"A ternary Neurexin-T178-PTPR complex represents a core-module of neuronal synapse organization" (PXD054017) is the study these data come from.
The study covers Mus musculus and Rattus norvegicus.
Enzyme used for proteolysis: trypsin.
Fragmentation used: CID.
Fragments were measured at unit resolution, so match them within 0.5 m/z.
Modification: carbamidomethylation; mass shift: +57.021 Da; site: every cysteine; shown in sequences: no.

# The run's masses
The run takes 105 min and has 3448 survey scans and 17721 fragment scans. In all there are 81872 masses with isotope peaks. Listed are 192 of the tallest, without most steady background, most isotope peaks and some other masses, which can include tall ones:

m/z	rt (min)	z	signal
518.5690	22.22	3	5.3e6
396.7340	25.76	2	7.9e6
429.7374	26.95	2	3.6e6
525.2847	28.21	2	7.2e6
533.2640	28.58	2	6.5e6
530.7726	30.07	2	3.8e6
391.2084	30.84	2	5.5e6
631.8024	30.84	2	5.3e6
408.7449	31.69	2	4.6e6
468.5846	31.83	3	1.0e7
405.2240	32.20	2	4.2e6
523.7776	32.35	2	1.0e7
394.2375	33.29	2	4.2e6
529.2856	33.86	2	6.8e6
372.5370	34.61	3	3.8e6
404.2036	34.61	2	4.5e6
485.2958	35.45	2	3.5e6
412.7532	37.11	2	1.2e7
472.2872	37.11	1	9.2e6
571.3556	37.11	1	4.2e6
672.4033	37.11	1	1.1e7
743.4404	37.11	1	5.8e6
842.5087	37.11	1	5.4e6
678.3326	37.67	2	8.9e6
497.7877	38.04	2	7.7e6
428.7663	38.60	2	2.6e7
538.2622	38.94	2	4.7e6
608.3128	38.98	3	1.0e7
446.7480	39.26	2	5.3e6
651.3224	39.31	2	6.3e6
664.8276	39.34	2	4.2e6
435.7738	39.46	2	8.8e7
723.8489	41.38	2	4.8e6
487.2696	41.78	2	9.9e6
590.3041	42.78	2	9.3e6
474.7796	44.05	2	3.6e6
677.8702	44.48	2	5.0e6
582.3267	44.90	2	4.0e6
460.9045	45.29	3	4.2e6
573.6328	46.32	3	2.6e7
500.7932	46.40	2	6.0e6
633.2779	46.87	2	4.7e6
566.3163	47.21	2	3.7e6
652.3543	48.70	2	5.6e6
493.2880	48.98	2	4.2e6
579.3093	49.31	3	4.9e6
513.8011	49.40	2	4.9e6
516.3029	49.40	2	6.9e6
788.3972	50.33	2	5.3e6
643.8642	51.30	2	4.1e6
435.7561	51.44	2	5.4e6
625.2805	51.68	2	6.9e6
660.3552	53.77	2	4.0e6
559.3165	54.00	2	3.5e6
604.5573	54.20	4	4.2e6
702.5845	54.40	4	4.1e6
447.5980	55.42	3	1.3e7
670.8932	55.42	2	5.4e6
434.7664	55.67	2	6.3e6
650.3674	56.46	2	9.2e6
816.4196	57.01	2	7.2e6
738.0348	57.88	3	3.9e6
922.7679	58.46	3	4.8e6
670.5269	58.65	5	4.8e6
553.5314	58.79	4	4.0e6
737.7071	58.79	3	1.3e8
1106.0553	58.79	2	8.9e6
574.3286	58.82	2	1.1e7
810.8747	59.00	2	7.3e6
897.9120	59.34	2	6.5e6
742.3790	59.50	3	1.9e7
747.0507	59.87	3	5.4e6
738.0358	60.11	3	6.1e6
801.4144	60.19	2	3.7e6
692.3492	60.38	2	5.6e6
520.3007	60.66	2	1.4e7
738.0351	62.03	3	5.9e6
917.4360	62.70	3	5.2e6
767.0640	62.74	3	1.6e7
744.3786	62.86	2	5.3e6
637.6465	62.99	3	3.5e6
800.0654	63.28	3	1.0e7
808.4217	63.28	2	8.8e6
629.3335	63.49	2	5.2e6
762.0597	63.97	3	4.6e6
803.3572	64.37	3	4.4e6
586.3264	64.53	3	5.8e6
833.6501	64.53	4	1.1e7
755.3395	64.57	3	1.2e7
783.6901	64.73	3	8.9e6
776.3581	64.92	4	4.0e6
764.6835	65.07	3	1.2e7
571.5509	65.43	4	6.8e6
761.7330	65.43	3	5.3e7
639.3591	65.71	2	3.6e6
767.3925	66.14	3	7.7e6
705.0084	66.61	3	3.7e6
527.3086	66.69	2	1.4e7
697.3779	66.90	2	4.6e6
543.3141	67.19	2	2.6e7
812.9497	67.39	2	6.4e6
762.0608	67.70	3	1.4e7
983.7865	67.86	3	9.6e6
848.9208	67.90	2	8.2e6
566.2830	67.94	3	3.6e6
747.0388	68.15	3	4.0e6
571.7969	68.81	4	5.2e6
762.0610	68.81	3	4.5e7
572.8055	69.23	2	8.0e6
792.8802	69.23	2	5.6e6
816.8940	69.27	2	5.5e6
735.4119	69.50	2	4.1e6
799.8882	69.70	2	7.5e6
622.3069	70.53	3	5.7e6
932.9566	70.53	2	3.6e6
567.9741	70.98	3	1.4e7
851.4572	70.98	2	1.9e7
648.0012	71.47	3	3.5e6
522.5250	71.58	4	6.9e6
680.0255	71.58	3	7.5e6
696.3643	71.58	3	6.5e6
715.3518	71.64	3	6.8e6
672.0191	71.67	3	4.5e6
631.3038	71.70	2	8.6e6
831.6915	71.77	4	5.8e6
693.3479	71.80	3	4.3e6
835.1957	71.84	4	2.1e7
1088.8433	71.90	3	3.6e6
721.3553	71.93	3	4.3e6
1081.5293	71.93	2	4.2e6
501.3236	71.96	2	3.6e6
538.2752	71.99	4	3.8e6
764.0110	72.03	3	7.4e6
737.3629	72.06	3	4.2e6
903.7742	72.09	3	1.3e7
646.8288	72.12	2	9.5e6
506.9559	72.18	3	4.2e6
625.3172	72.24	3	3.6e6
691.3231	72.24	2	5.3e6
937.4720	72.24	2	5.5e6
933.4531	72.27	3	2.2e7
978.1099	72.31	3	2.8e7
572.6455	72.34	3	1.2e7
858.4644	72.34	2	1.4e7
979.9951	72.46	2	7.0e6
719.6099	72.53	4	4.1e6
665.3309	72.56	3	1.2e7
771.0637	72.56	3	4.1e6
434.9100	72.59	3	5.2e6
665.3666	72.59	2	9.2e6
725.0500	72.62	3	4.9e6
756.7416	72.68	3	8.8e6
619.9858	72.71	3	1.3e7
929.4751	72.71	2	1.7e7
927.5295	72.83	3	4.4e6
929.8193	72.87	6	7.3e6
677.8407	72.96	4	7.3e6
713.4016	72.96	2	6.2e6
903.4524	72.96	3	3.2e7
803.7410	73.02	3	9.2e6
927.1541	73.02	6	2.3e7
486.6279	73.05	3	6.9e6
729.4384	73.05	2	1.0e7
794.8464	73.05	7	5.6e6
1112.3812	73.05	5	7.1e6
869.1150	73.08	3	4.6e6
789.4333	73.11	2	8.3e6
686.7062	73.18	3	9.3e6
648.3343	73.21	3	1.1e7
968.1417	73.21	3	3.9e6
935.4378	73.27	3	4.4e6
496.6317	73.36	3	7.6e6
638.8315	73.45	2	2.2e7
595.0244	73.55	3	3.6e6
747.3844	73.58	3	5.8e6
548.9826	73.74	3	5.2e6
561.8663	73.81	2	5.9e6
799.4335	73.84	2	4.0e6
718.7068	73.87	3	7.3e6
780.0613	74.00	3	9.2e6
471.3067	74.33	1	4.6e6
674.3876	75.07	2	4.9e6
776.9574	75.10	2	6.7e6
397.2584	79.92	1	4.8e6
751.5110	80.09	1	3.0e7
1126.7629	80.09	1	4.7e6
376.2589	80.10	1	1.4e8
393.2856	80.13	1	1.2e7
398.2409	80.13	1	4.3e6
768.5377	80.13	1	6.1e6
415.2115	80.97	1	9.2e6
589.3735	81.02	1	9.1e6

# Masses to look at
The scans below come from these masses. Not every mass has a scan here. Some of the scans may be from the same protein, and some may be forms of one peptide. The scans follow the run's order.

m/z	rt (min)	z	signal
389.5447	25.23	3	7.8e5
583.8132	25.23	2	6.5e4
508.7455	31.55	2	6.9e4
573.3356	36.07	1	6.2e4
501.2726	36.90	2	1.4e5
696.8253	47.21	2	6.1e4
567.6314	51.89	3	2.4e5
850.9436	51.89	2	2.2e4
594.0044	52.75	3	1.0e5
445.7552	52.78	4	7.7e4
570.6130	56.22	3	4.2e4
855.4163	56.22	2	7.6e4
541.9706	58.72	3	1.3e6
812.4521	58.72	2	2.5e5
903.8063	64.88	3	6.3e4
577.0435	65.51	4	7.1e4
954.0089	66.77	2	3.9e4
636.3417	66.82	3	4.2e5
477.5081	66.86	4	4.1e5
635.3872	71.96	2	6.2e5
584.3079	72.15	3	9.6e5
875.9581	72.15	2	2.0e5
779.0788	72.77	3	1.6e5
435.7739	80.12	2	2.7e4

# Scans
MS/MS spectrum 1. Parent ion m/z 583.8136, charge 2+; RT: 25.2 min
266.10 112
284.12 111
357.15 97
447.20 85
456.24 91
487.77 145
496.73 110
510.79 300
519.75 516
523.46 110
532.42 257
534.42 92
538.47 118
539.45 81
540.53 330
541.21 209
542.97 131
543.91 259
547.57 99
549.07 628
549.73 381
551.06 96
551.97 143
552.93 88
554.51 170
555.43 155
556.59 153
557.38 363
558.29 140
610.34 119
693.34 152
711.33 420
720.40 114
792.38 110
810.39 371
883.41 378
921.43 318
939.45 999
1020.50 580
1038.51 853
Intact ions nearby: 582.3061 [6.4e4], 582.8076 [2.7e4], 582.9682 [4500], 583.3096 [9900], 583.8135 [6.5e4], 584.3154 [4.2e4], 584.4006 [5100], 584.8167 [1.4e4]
Peak identities:
- y2-H2O, 266.10
- y2, 284.12
- b3, 357.15
- y3, 447.20
- b4, 456.24
- b8++ or y8-H2O++, 510.79
- y8++, 519.75
- b5, 557.38
- b5 isotope, 558.29
- y4, 610.34
- y5-H2O, 693.34
- y5, 711.33
- b6, 720.40
- y6-H2O, 792.38
- y6, 810.39
- b7, 883.41
- y7, 939.45
- b8, 1020.50
- y8, 1038.51
Match: KVEVTYYHK [0.99]
Protein: Voltage-gated inwardly rectifying potassium channel KCNH7 (Kcnh7, Q9ER47)

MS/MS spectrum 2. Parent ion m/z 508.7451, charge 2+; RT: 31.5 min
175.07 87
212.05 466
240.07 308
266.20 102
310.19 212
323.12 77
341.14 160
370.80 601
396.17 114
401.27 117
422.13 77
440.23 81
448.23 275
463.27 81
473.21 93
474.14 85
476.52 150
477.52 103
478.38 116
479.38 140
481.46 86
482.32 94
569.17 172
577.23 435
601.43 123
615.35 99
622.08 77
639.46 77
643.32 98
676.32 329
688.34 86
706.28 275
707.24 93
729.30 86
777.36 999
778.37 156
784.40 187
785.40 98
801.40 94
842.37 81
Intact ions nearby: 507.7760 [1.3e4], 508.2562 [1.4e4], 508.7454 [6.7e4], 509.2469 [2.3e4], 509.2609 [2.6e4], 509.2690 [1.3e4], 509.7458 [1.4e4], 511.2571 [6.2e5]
Peak identities:
- y1, 175.07
- a2, 212.05
- b2, 240.07
- b3-H2O, 323.12
- b3, 341.14
- b4-H2O, 422.13
- b4, 440.23
- y3, 448.23
- b5, 569.17
- y4, 577.23
- y5, 676.32
- b6, 729.30
- y6, 777.36
- y6 isotope, 778.37
- b7, 842.37
Match: QE[Dehydrated]TVECLR [0.85]
Protein: Calcium/calmodulin-dependent protein kinase type II subunit gamma (Camk2g, Q923T9)

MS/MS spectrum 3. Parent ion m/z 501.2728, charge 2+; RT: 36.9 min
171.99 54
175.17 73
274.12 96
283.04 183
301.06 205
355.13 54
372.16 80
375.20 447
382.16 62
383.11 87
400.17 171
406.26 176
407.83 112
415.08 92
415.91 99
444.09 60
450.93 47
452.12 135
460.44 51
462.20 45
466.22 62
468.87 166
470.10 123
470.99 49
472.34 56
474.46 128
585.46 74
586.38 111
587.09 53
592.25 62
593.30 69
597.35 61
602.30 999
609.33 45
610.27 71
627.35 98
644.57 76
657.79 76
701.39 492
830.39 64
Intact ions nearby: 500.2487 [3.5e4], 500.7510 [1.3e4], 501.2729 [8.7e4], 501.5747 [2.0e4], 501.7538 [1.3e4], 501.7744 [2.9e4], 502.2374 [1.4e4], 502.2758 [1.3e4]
Peak identities:
- y1, 175.17
- y2, 274.12
- b3-H2O, 283.04
- b3, 301.06
- a4, 372.16
- y3, 375.20
- b4-H2O, 382.16
- b4-NH3, 383.11
- b4, 400.17
- y7-H2O++, 406.26
- y7++, 415.08
- y5, 602.30
- b6-H2O, 609.33
- b6-NH3, 610.27
- b6, 627.35
- y6, 701.39
Match: N[Deamidated]GQVNLTVR [0.65]; or NGQ[Deamidated]VNLTVR [0.35]
Protein: Membrane-associated guanylate kinase, WW and PDZ domain-containing protein 2 (Magi2, Q9WVQ1)

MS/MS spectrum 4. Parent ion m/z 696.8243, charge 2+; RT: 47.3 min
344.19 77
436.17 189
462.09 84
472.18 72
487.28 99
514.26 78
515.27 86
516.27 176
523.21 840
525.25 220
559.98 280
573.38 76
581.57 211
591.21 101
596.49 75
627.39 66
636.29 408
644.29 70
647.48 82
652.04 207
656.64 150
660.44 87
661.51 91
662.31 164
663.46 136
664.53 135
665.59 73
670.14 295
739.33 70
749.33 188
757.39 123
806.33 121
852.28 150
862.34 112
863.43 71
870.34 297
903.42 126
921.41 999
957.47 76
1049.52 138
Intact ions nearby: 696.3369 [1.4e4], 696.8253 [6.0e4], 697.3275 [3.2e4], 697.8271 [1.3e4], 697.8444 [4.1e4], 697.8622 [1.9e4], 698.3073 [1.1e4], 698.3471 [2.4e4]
Peak identities:
- b3, 344.19
- y3, 436.17
- b4, 472.18
- y4, 523.21
- y9++, 525.25
- y5, 636.29
- b6, 644.29
- b7-H2O, 739.33
- y6, 749.33
- b7, 757.39
- y7, 806.33
- b8, 870.34
- y8-H2O, 903.42
- y8, 921.41
- b9, 957.47
- y9, 1049.52
Match: DDLQN[Deamidated]GLLSTCR [0.99]
Protein: Pleckstrin homology domain containing, family A member 5 (Plekha5, E9Q6H8)

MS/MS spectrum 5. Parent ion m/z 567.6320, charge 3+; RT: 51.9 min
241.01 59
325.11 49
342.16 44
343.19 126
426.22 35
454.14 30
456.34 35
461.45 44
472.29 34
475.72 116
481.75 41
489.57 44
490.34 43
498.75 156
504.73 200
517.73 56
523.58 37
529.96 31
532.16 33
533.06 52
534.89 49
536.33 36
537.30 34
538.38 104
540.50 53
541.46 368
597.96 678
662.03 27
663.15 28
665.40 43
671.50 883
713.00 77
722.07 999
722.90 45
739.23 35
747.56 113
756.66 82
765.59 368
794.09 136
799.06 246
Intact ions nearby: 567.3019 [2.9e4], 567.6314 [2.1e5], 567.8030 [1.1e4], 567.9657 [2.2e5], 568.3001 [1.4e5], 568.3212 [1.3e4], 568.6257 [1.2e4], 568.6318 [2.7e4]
Peak identities:
- b3-H2O, 241.01
- b4-H2O, 342.16
- y3, 343.19
- y4, 456.34
- y8++, 461.45
- y12-H2O+++, 475.72
- y13-H2O+++, 504.73
- y9++, 541.46
- y10++, 597.96
- y11++, 671.50
- y12++, 722.07
- y13-H2O++, 756.66
- y13++, 765.59
- y14++, 794.09
Match: NGSTFICNTHIIPVK [0.99]
Protein: Voltage-gated inwardly rectifying potassium channel KCNH7 (Kcnh7, Q9ER47)

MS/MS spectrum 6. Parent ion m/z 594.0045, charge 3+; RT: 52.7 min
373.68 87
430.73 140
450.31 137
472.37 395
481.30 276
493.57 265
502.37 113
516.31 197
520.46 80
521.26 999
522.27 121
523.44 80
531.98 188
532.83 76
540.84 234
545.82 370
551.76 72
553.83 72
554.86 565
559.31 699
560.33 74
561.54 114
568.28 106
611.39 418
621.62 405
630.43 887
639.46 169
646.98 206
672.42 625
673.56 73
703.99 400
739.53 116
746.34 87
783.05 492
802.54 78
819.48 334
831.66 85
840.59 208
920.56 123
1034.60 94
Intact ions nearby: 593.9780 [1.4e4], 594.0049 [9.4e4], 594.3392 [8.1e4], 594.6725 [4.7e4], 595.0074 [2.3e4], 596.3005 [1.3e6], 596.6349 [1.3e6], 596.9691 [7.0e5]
Peak identities:
- b7++, 373.68
- b8++, 430.73
- b4, 450.31
- b9-H2O++, 472.37
- b9++, 481.30
- y4, 502.37
- b5, 521.26
- b5 isotope, 522.27
- b10-H2O++, 545.82
- b10++, 554.86
- y5, 559.31
- y5 isotope, 560.33
- b11++, 611.39
- y11++, 630.43
- y6, 672.42
- y6 isotope, 673.56
- b7, 746.34
- y7-NH3, 802.54
- y7, 819.48
- y8, 920.56
- y9, 1034.60
Match: RGHVAPQNTFLGTIIR [0.99]
Protein: Voltage-gated inwardly rectifying potassium channel KCNH7 (Kcnh7, Q9ER47)

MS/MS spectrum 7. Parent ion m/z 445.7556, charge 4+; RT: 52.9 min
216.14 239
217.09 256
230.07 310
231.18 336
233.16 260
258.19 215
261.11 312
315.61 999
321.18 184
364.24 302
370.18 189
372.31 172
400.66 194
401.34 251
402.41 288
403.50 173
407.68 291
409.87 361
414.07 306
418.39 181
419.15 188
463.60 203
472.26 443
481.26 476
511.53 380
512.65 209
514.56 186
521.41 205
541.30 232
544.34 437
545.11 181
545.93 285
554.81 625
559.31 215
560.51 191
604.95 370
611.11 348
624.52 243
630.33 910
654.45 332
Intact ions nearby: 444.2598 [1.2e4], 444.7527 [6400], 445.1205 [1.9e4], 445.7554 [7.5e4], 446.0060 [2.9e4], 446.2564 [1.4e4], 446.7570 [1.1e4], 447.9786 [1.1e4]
The same neutral mass as scan 6, in a different charge state and at about the same time. Shared peaks include scan 6's b5, b9++, b10++, y5 and y11++.
Peak identities:
- b5++, 261.11
- y3, 401.34
- b9++, 481.26
- b5, 521.41
- y5-H2O, 541.30
- b10-H2O++, 545.93
- b10++, 554.81
- y5, 559.31
- y11++, 630.33
Match: RGHVAPQNTFLGTIIR [0.90]
Protein: Voltage-gated inwardly rectifying potassium channel KCNH7 (Kcnh7, Q9ER47)

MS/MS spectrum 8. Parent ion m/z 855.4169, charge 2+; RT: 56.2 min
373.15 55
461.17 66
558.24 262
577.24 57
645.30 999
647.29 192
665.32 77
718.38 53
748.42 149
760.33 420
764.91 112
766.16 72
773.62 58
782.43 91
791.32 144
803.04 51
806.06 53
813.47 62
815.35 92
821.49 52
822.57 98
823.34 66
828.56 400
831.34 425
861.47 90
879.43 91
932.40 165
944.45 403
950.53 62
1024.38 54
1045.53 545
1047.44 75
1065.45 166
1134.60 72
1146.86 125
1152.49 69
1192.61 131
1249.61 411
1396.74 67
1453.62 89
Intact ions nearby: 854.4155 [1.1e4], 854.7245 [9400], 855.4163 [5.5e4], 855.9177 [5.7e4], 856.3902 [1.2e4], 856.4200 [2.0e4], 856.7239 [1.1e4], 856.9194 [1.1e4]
Peak identities:
- y5, 558.24
- y6, 645.30
- b7-H2O, 647.29
- b7, 665.32
- y14-H2O++, 718.38
- b8-H2O, 748.42
- y7, 760.33
- y15-H2O++, 782.43
- y15++, 791.32
- y8-H2O, 813.47
- y8, 831.34
- b9-H2O, 861.47
- b9, 879.43
- b10-H2O, 932.40
- y9, 944.45
- b10, 950.53
- y10, 1045.53
- b11-H2O, 1047.44
- b11, 1065.45
- b12-H2O, 1134.60
- b12, 1152.49
- y11, 1192.61
- y12, 1249.61
- y13, 1396.74
- y14, 1453.62
Match: GAQGFGFTIADSPTGQR [0.99]
Protein: Membrane-associated guanylate kinase, WW and PDZ domain-containing protein 2 (Magi2, Q9WVQ1)

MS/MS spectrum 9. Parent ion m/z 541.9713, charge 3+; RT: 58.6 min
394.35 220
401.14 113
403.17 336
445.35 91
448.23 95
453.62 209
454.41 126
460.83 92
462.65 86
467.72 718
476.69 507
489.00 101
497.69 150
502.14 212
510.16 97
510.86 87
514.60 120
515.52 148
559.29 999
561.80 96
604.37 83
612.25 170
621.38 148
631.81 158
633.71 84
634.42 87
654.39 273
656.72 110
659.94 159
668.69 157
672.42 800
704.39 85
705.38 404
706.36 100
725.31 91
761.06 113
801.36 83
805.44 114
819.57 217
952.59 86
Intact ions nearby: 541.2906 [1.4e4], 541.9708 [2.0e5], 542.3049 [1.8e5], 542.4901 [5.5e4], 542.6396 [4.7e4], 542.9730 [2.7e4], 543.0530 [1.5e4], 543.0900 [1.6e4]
Against scan 6, the neutral mass is about 156.10 Da lighter. Shared peaks include scan 6's y4, y5, y6 and y7. Moved by the same mass, divided by the ion's charge: scan 6's b9++ to 403.17 (b8++ here), b10++ to 476.69 (b9++ here).
Peak identities:
- b8-H2O++, 394.35
- y3, 401.14
- b8++, 403.17
- y8++, 460.83
- b9-H2O++, 467.72
- b9++, 476.69
- y4, 502.14
- y5, 559.29
- b11++, 561.80
- b12++, 612.25
- y6-H2O, 654.39
- b13-H2O++, 659.94
- b13++, 668.69
- y6, 672.42
- b7, 704.39
- b14++, 725.31
- b8, 805.44
- y7, 819.57
- b9, 952.59
Match: GHVAPQNTFLGTIIR [0.99]
Protein: Voltage-gated inwardly rectifying potassium channel KCNH7 (Kcnh7, Q9ER47)

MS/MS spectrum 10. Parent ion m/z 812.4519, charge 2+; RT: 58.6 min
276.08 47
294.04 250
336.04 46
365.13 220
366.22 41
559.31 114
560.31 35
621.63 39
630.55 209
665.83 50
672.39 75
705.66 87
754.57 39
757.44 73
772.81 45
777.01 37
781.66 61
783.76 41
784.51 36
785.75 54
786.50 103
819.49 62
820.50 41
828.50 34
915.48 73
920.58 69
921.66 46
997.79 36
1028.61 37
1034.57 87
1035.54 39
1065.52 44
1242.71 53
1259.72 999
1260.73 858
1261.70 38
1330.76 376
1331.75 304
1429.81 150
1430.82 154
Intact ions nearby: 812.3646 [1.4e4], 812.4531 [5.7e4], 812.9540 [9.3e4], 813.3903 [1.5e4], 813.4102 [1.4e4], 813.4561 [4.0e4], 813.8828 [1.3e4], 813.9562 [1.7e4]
Same neutral mass as scan 9, in a different charge state and at about the same time. The peaks in common include that scan's y5, y6 and y7.
Peak identities:
- b3-H2O, 276.08
- b3, 294.04
- b4, 365.13
- b4 isotope, 366.22
- y5, 559.31
- y5 isotope, 560.31
- y11++, 630.55
- y12++, 665.83
- y6, 672.39
- y7, 819.49
- y7 isotope, 820.50
- y8, 920.58
- y8 isotope, 921.66
- y9, 1034.57
- y9 isotope, 1035.54
- b10, 1065.52
- y11-NH3, 1242.71
- y11, 1259.72
- y11 isotope, 1260.73
- y12, 1330.76
- y12 isotope, 1331.75
- y13, 1429.81
- y13 isotope, 1430.82
Match: GHVAPQNTFLGTIIR [0.99]
Protein: Voltage-gated inwardly rectifying potassium channel KCNH7 (Kcnh7, Q9ER47)

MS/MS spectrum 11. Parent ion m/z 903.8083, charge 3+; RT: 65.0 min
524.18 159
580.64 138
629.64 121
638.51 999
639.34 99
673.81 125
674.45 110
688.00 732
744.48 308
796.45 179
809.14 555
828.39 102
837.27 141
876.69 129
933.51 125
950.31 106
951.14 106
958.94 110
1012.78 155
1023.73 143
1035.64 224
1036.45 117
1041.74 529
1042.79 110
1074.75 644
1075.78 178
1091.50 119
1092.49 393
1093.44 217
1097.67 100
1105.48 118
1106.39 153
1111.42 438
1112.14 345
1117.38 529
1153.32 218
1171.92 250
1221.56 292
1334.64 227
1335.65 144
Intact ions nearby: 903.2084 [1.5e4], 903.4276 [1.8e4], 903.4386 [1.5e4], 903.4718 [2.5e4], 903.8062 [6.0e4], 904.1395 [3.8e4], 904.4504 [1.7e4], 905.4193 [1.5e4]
Peak identities:
- b9++, 524.18
- b11++, 638.51
- b12++, 688.00
- b13++, 744.48
- b7, 796.45
- b14++, 809.14
- b15-H2O++, 828.39
- b15++, 837.27
- b8, 933.51
- b17++, 958.94
Match: IQVRLGEHNIN[Deamidated]VLEGNEQFVNSAK [0.65]; or LQVRLGEHNIDVLEGGEQFIDAEK [0.20]
Protein: Trypsin-4 (Try4, Q9R0T7) (or a close relative), if the peptide is right

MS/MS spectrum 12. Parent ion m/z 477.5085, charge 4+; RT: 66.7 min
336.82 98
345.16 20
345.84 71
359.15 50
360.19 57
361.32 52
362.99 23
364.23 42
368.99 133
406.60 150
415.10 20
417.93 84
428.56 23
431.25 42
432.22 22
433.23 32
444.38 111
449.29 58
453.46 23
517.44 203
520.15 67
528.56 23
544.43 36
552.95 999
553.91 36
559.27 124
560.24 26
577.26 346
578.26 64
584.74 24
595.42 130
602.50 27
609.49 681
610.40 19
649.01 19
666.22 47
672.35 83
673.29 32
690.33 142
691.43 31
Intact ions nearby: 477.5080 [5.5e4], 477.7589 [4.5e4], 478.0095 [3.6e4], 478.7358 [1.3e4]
Peak identities:
- b10+++, 368.99
- b11+++, 406.60
- b7++, 417.93
- y3, 433.23
- b8-H2O++ or b12+++, 444.38
- b9++, 517.44
- y4, 520.15
- b10++, 552.95
- y5-H2O, 559.27
- y5, 577.26
- y5 isotope, 578.26
- b11++, 609.49
- y6-H2O, 672.35
- y6, 690.33
- y6 isotope, 691.43
Match: RHDIAQIAQALLGSEER [0.99]
Protein: Voltage-gated inwardly rectifying potassium channel KCNH7 (Kcnh7, Q9ER47)

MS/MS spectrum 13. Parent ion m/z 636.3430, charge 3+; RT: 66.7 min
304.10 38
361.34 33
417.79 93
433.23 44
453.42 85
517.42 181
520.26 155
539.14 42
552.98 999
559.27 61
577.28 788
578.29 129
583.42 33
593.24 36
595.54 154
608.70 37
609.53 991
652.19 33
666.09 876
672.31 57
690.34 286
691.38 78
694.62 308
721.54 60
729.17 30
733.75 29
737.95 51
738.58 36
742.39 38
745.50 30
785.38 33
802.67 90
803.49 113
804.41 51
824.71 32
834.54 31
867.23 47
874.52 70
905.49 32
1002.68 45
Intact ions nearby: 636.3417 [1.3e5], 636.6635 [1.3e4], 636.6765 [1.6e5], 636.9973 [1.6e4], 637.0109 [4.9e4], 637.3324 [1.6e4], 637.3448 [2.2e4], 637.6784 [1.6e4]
The same neutral mass as scan 12, in a different charge state and at about the same time. Shared peaks include scan 12's b7++, b9++, b10++, b11++, y3, y4, y5 and y6.
Peak identities:
- y2, 304.10
- b6++, 361.34
- b7++, 417.79
- y3, 433.23
- b8++, 453.42
- b9++, 517.42
- y4, 520.26
- b10++, 552.98
- y5-H2O, 559.27
- y5, 577.28
- y5 isotope, 578.29
- b5, 593.24
- b11++, 609.53
- b12++, 666.09
- y6-H2O, 672.31
- y6, 690.34
- y6 isotope, 691.38
- b13++, 694.62
- b6, 721.54
- b14++, 737.95
- y7-H2O, 785.38
- b15++, 802.67
- y7, 803.49
- y7 isotope, 804.41
- b7, 834.54
- y8, 874.52
- b8, 905.49
- y9, 1002.68
Match: RHDIAQIAQALLGSEER [0.99]
Protein: Voltage-gated inwardly rectifying potassium channel KCNH7 (Kcnh7, Q9ER47)

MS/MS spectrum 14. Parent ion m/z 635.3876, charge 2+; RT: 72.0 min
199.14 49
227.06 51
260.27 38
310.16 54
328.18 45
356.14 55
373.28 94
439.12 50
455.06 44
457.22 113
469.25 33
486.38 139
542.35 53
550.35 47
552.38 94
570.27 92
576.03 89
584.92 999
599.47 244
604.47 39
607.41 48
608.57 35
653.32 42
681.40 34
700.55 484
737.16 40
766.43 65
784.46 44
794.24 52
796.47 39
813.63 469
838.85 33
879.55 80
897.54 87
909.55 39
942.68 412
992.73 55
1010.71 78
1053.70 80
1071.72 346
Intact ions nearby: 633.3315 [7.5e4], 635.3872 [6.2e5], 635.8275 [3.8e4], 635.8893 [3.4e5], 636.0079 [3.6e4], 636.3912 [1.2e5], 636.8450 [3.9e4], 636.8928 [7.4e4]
Peak identities:
- b2, 199.14
- y2, 260.27
- b3-H2O, 310.16
- b3, 328.18
- y3, 373.28
- b4-H2O, 439.12
- b4, 457.22
- y4, 486.38
- a5, 542.35
- b5-H2O, 552.38
- b5, 570.27
- y10-H2O++, 576.03
- y10++, 584.92
- y5, 599.47
- b6-H2O, 653.32
- y6, 700.55
- b7-H2O, 766.43
- b7, 784.46
- y7, 813.63
- b8-H2O, 879.55
- b8, 897.54
- y8, 942.68
- b9-H2O, 992.73
- b9, 1010.71
- y9-H2O, 1053.70
- y9, 1071.72
Match: TPEELTLLLIK [0.99]
Protein: Pleckstrin homology domain containing, family A member 5 (Plekha5, E9Q6H8)

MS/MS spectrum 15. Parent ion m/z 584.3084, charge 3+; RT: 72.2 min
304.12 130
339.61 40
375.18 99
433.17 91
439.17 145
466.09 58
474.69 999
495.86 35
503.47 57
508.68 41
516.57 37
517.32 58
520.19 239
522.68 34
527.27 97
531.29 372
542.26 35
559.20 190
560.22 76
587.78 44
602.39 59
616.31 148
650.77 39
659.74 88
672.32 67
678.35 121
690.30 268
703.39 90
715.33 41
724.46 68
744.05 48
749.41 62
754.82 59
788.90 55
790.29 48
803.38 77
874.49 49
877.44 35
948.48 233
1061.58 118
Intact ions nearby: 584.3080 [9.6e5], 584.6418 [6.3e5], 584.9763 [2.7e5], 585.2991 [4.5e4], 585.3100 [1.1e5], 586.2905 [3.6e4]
Against scan 12, this peptide measures about 156.10 Da lighter. Shared peaks include scan 12's y3, y4 and y6. Moved by the same mass, divided by the ion's charge: scan 12's b7++ to 339.61 (b6++ here), b9++ to 439.17 (b8++ here), b10++ to 474.69 (b9++ here), b11++ to 531.29 (b10++ here).
Peak identities:
- y2, 304.12
- b6++, 339.61
- b7++, 375.18
- y3, 433.17
- b8++, 439.17
- b9++, 474.69
- y4, 520.19
- b10++, 531.29
- y5-H2O, 559.20
- b11++, 587.78
- b12++, 616.31
- b13++, 659.74
- y6-H2O, 672.32
- b6, 678.35
- y6, 690.30
- b14-H2O++, 715.33
- b14++, 724.46
- b7, 749.41
- b15++, 788.90
- y7, 803.38
- y8, 874.49
- b8, 877.44
- b9, 948.48
- b10, 1061.58
Match: HDIAQIAQALLGSEER [0.99]
Protein: Voltage-gated inwardly rectifying potassium channel KCNH7 (Kcnh7, Q9ER47)

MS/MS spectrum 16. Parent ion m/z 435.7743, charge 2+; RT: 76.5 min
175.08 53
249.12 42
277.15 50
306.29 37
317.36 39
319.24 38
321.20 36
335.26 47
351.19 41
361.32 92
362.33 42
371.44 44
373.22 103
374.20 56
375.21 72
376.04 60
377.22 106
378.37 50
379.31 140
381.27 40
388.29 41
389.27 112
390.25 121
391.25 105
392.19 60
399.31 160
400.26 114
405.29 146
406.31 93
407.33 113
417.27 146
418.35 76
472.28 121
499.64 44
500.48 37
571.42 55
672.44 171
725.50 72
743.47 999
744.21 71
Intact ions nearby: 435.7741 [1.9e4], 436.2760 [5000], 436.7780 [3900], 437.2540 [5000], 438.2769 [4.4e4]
Peak identities: -
Match: unidentified

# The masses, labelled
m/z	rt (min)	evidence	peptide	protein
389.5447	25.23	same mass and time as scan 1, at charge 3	KVEVTYYHK	Kcnh7
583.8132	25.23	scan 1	KVEVTYYHK	Kcnh7
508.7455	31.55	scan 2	QE[Dehydrated]TVECLR	Camk2g
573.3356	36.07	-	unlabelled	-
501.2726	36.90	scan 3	N[Deamidated]GQVNLTVR (site uncertain)	Magi2
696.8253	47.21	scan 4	DDLQN[Deamidated]GLLSTCR	Plekha5
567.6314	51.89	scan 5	NGSTFICNTHIIPVK	Kcnh7
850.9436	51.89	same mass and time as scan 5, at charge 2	NGSTFICNTHIIPVK	Kcnh7
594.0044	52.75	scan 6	RGHVAPQNTFLGTIIR	Kcnh7
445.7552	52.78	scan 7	RGHVAPQNTFLGTIIR	Kcnh7
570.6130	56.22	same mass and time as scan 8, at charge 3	GAQGFGFTIADSPTGQR	Magi2
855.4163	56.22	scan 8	GAQGFGFTIADSPTGQR	Magi2
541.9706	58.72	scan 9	GHVAPQNTFLGTIIR	Kcnh7
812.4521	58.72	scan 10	GHVAPQNTFLGTIIR	Kcnh7
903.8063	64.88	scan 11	IQVRLGEHNIN[Deamidated]VLEGNEQFVNSAK (uncertain)	Try4 (or a close relative), if the peptide is right
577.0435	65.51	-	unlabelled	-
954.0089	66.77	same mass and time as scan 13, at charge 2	RHDIAQIAQALLGSEER	Kcnh7
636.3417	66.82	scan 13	RHDIAQIAQALLGSEER	Kcnh7
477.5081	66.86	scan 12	RHDIAQIAQALLGSEER	Kcnh7
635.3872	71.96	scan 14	TPEELTLLLIK	Plekha5
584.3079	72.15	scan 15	HDIAQIAQALLGSEER	Kcnh7
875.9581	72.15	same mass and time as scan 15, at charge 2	HDIAQIAQALLGSEER	Kcnh7
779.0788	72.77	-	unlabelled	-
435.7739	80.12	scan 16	unlabelled	-

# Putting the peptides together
- Scans 1, 5, 6, 7, 9, 10, 12, 13 and 15: 6 peptides of Voltage-gated inwardly rectifying potassium channel KCNH7 (Kcnh7, Q9ER47). These scans cover residues 5-20 and 76-116 of its 1195 residues.
- Scans 3 and 8: 2 peptides of Membrane-associated guanylate kinase, WW and PDZ domain-containing protein 2 (Magi2, Q9WVQ1). These scans cover residues 610-626 and 850-858 of its 1275 residues.
- Scans 4 and 14: 2 peptides of Pleckstrin homology domain containing, family A member 5 (Plekha5, E9Q6H8). These scans cover residues 621-631 and 798-809 of its 1269 residues.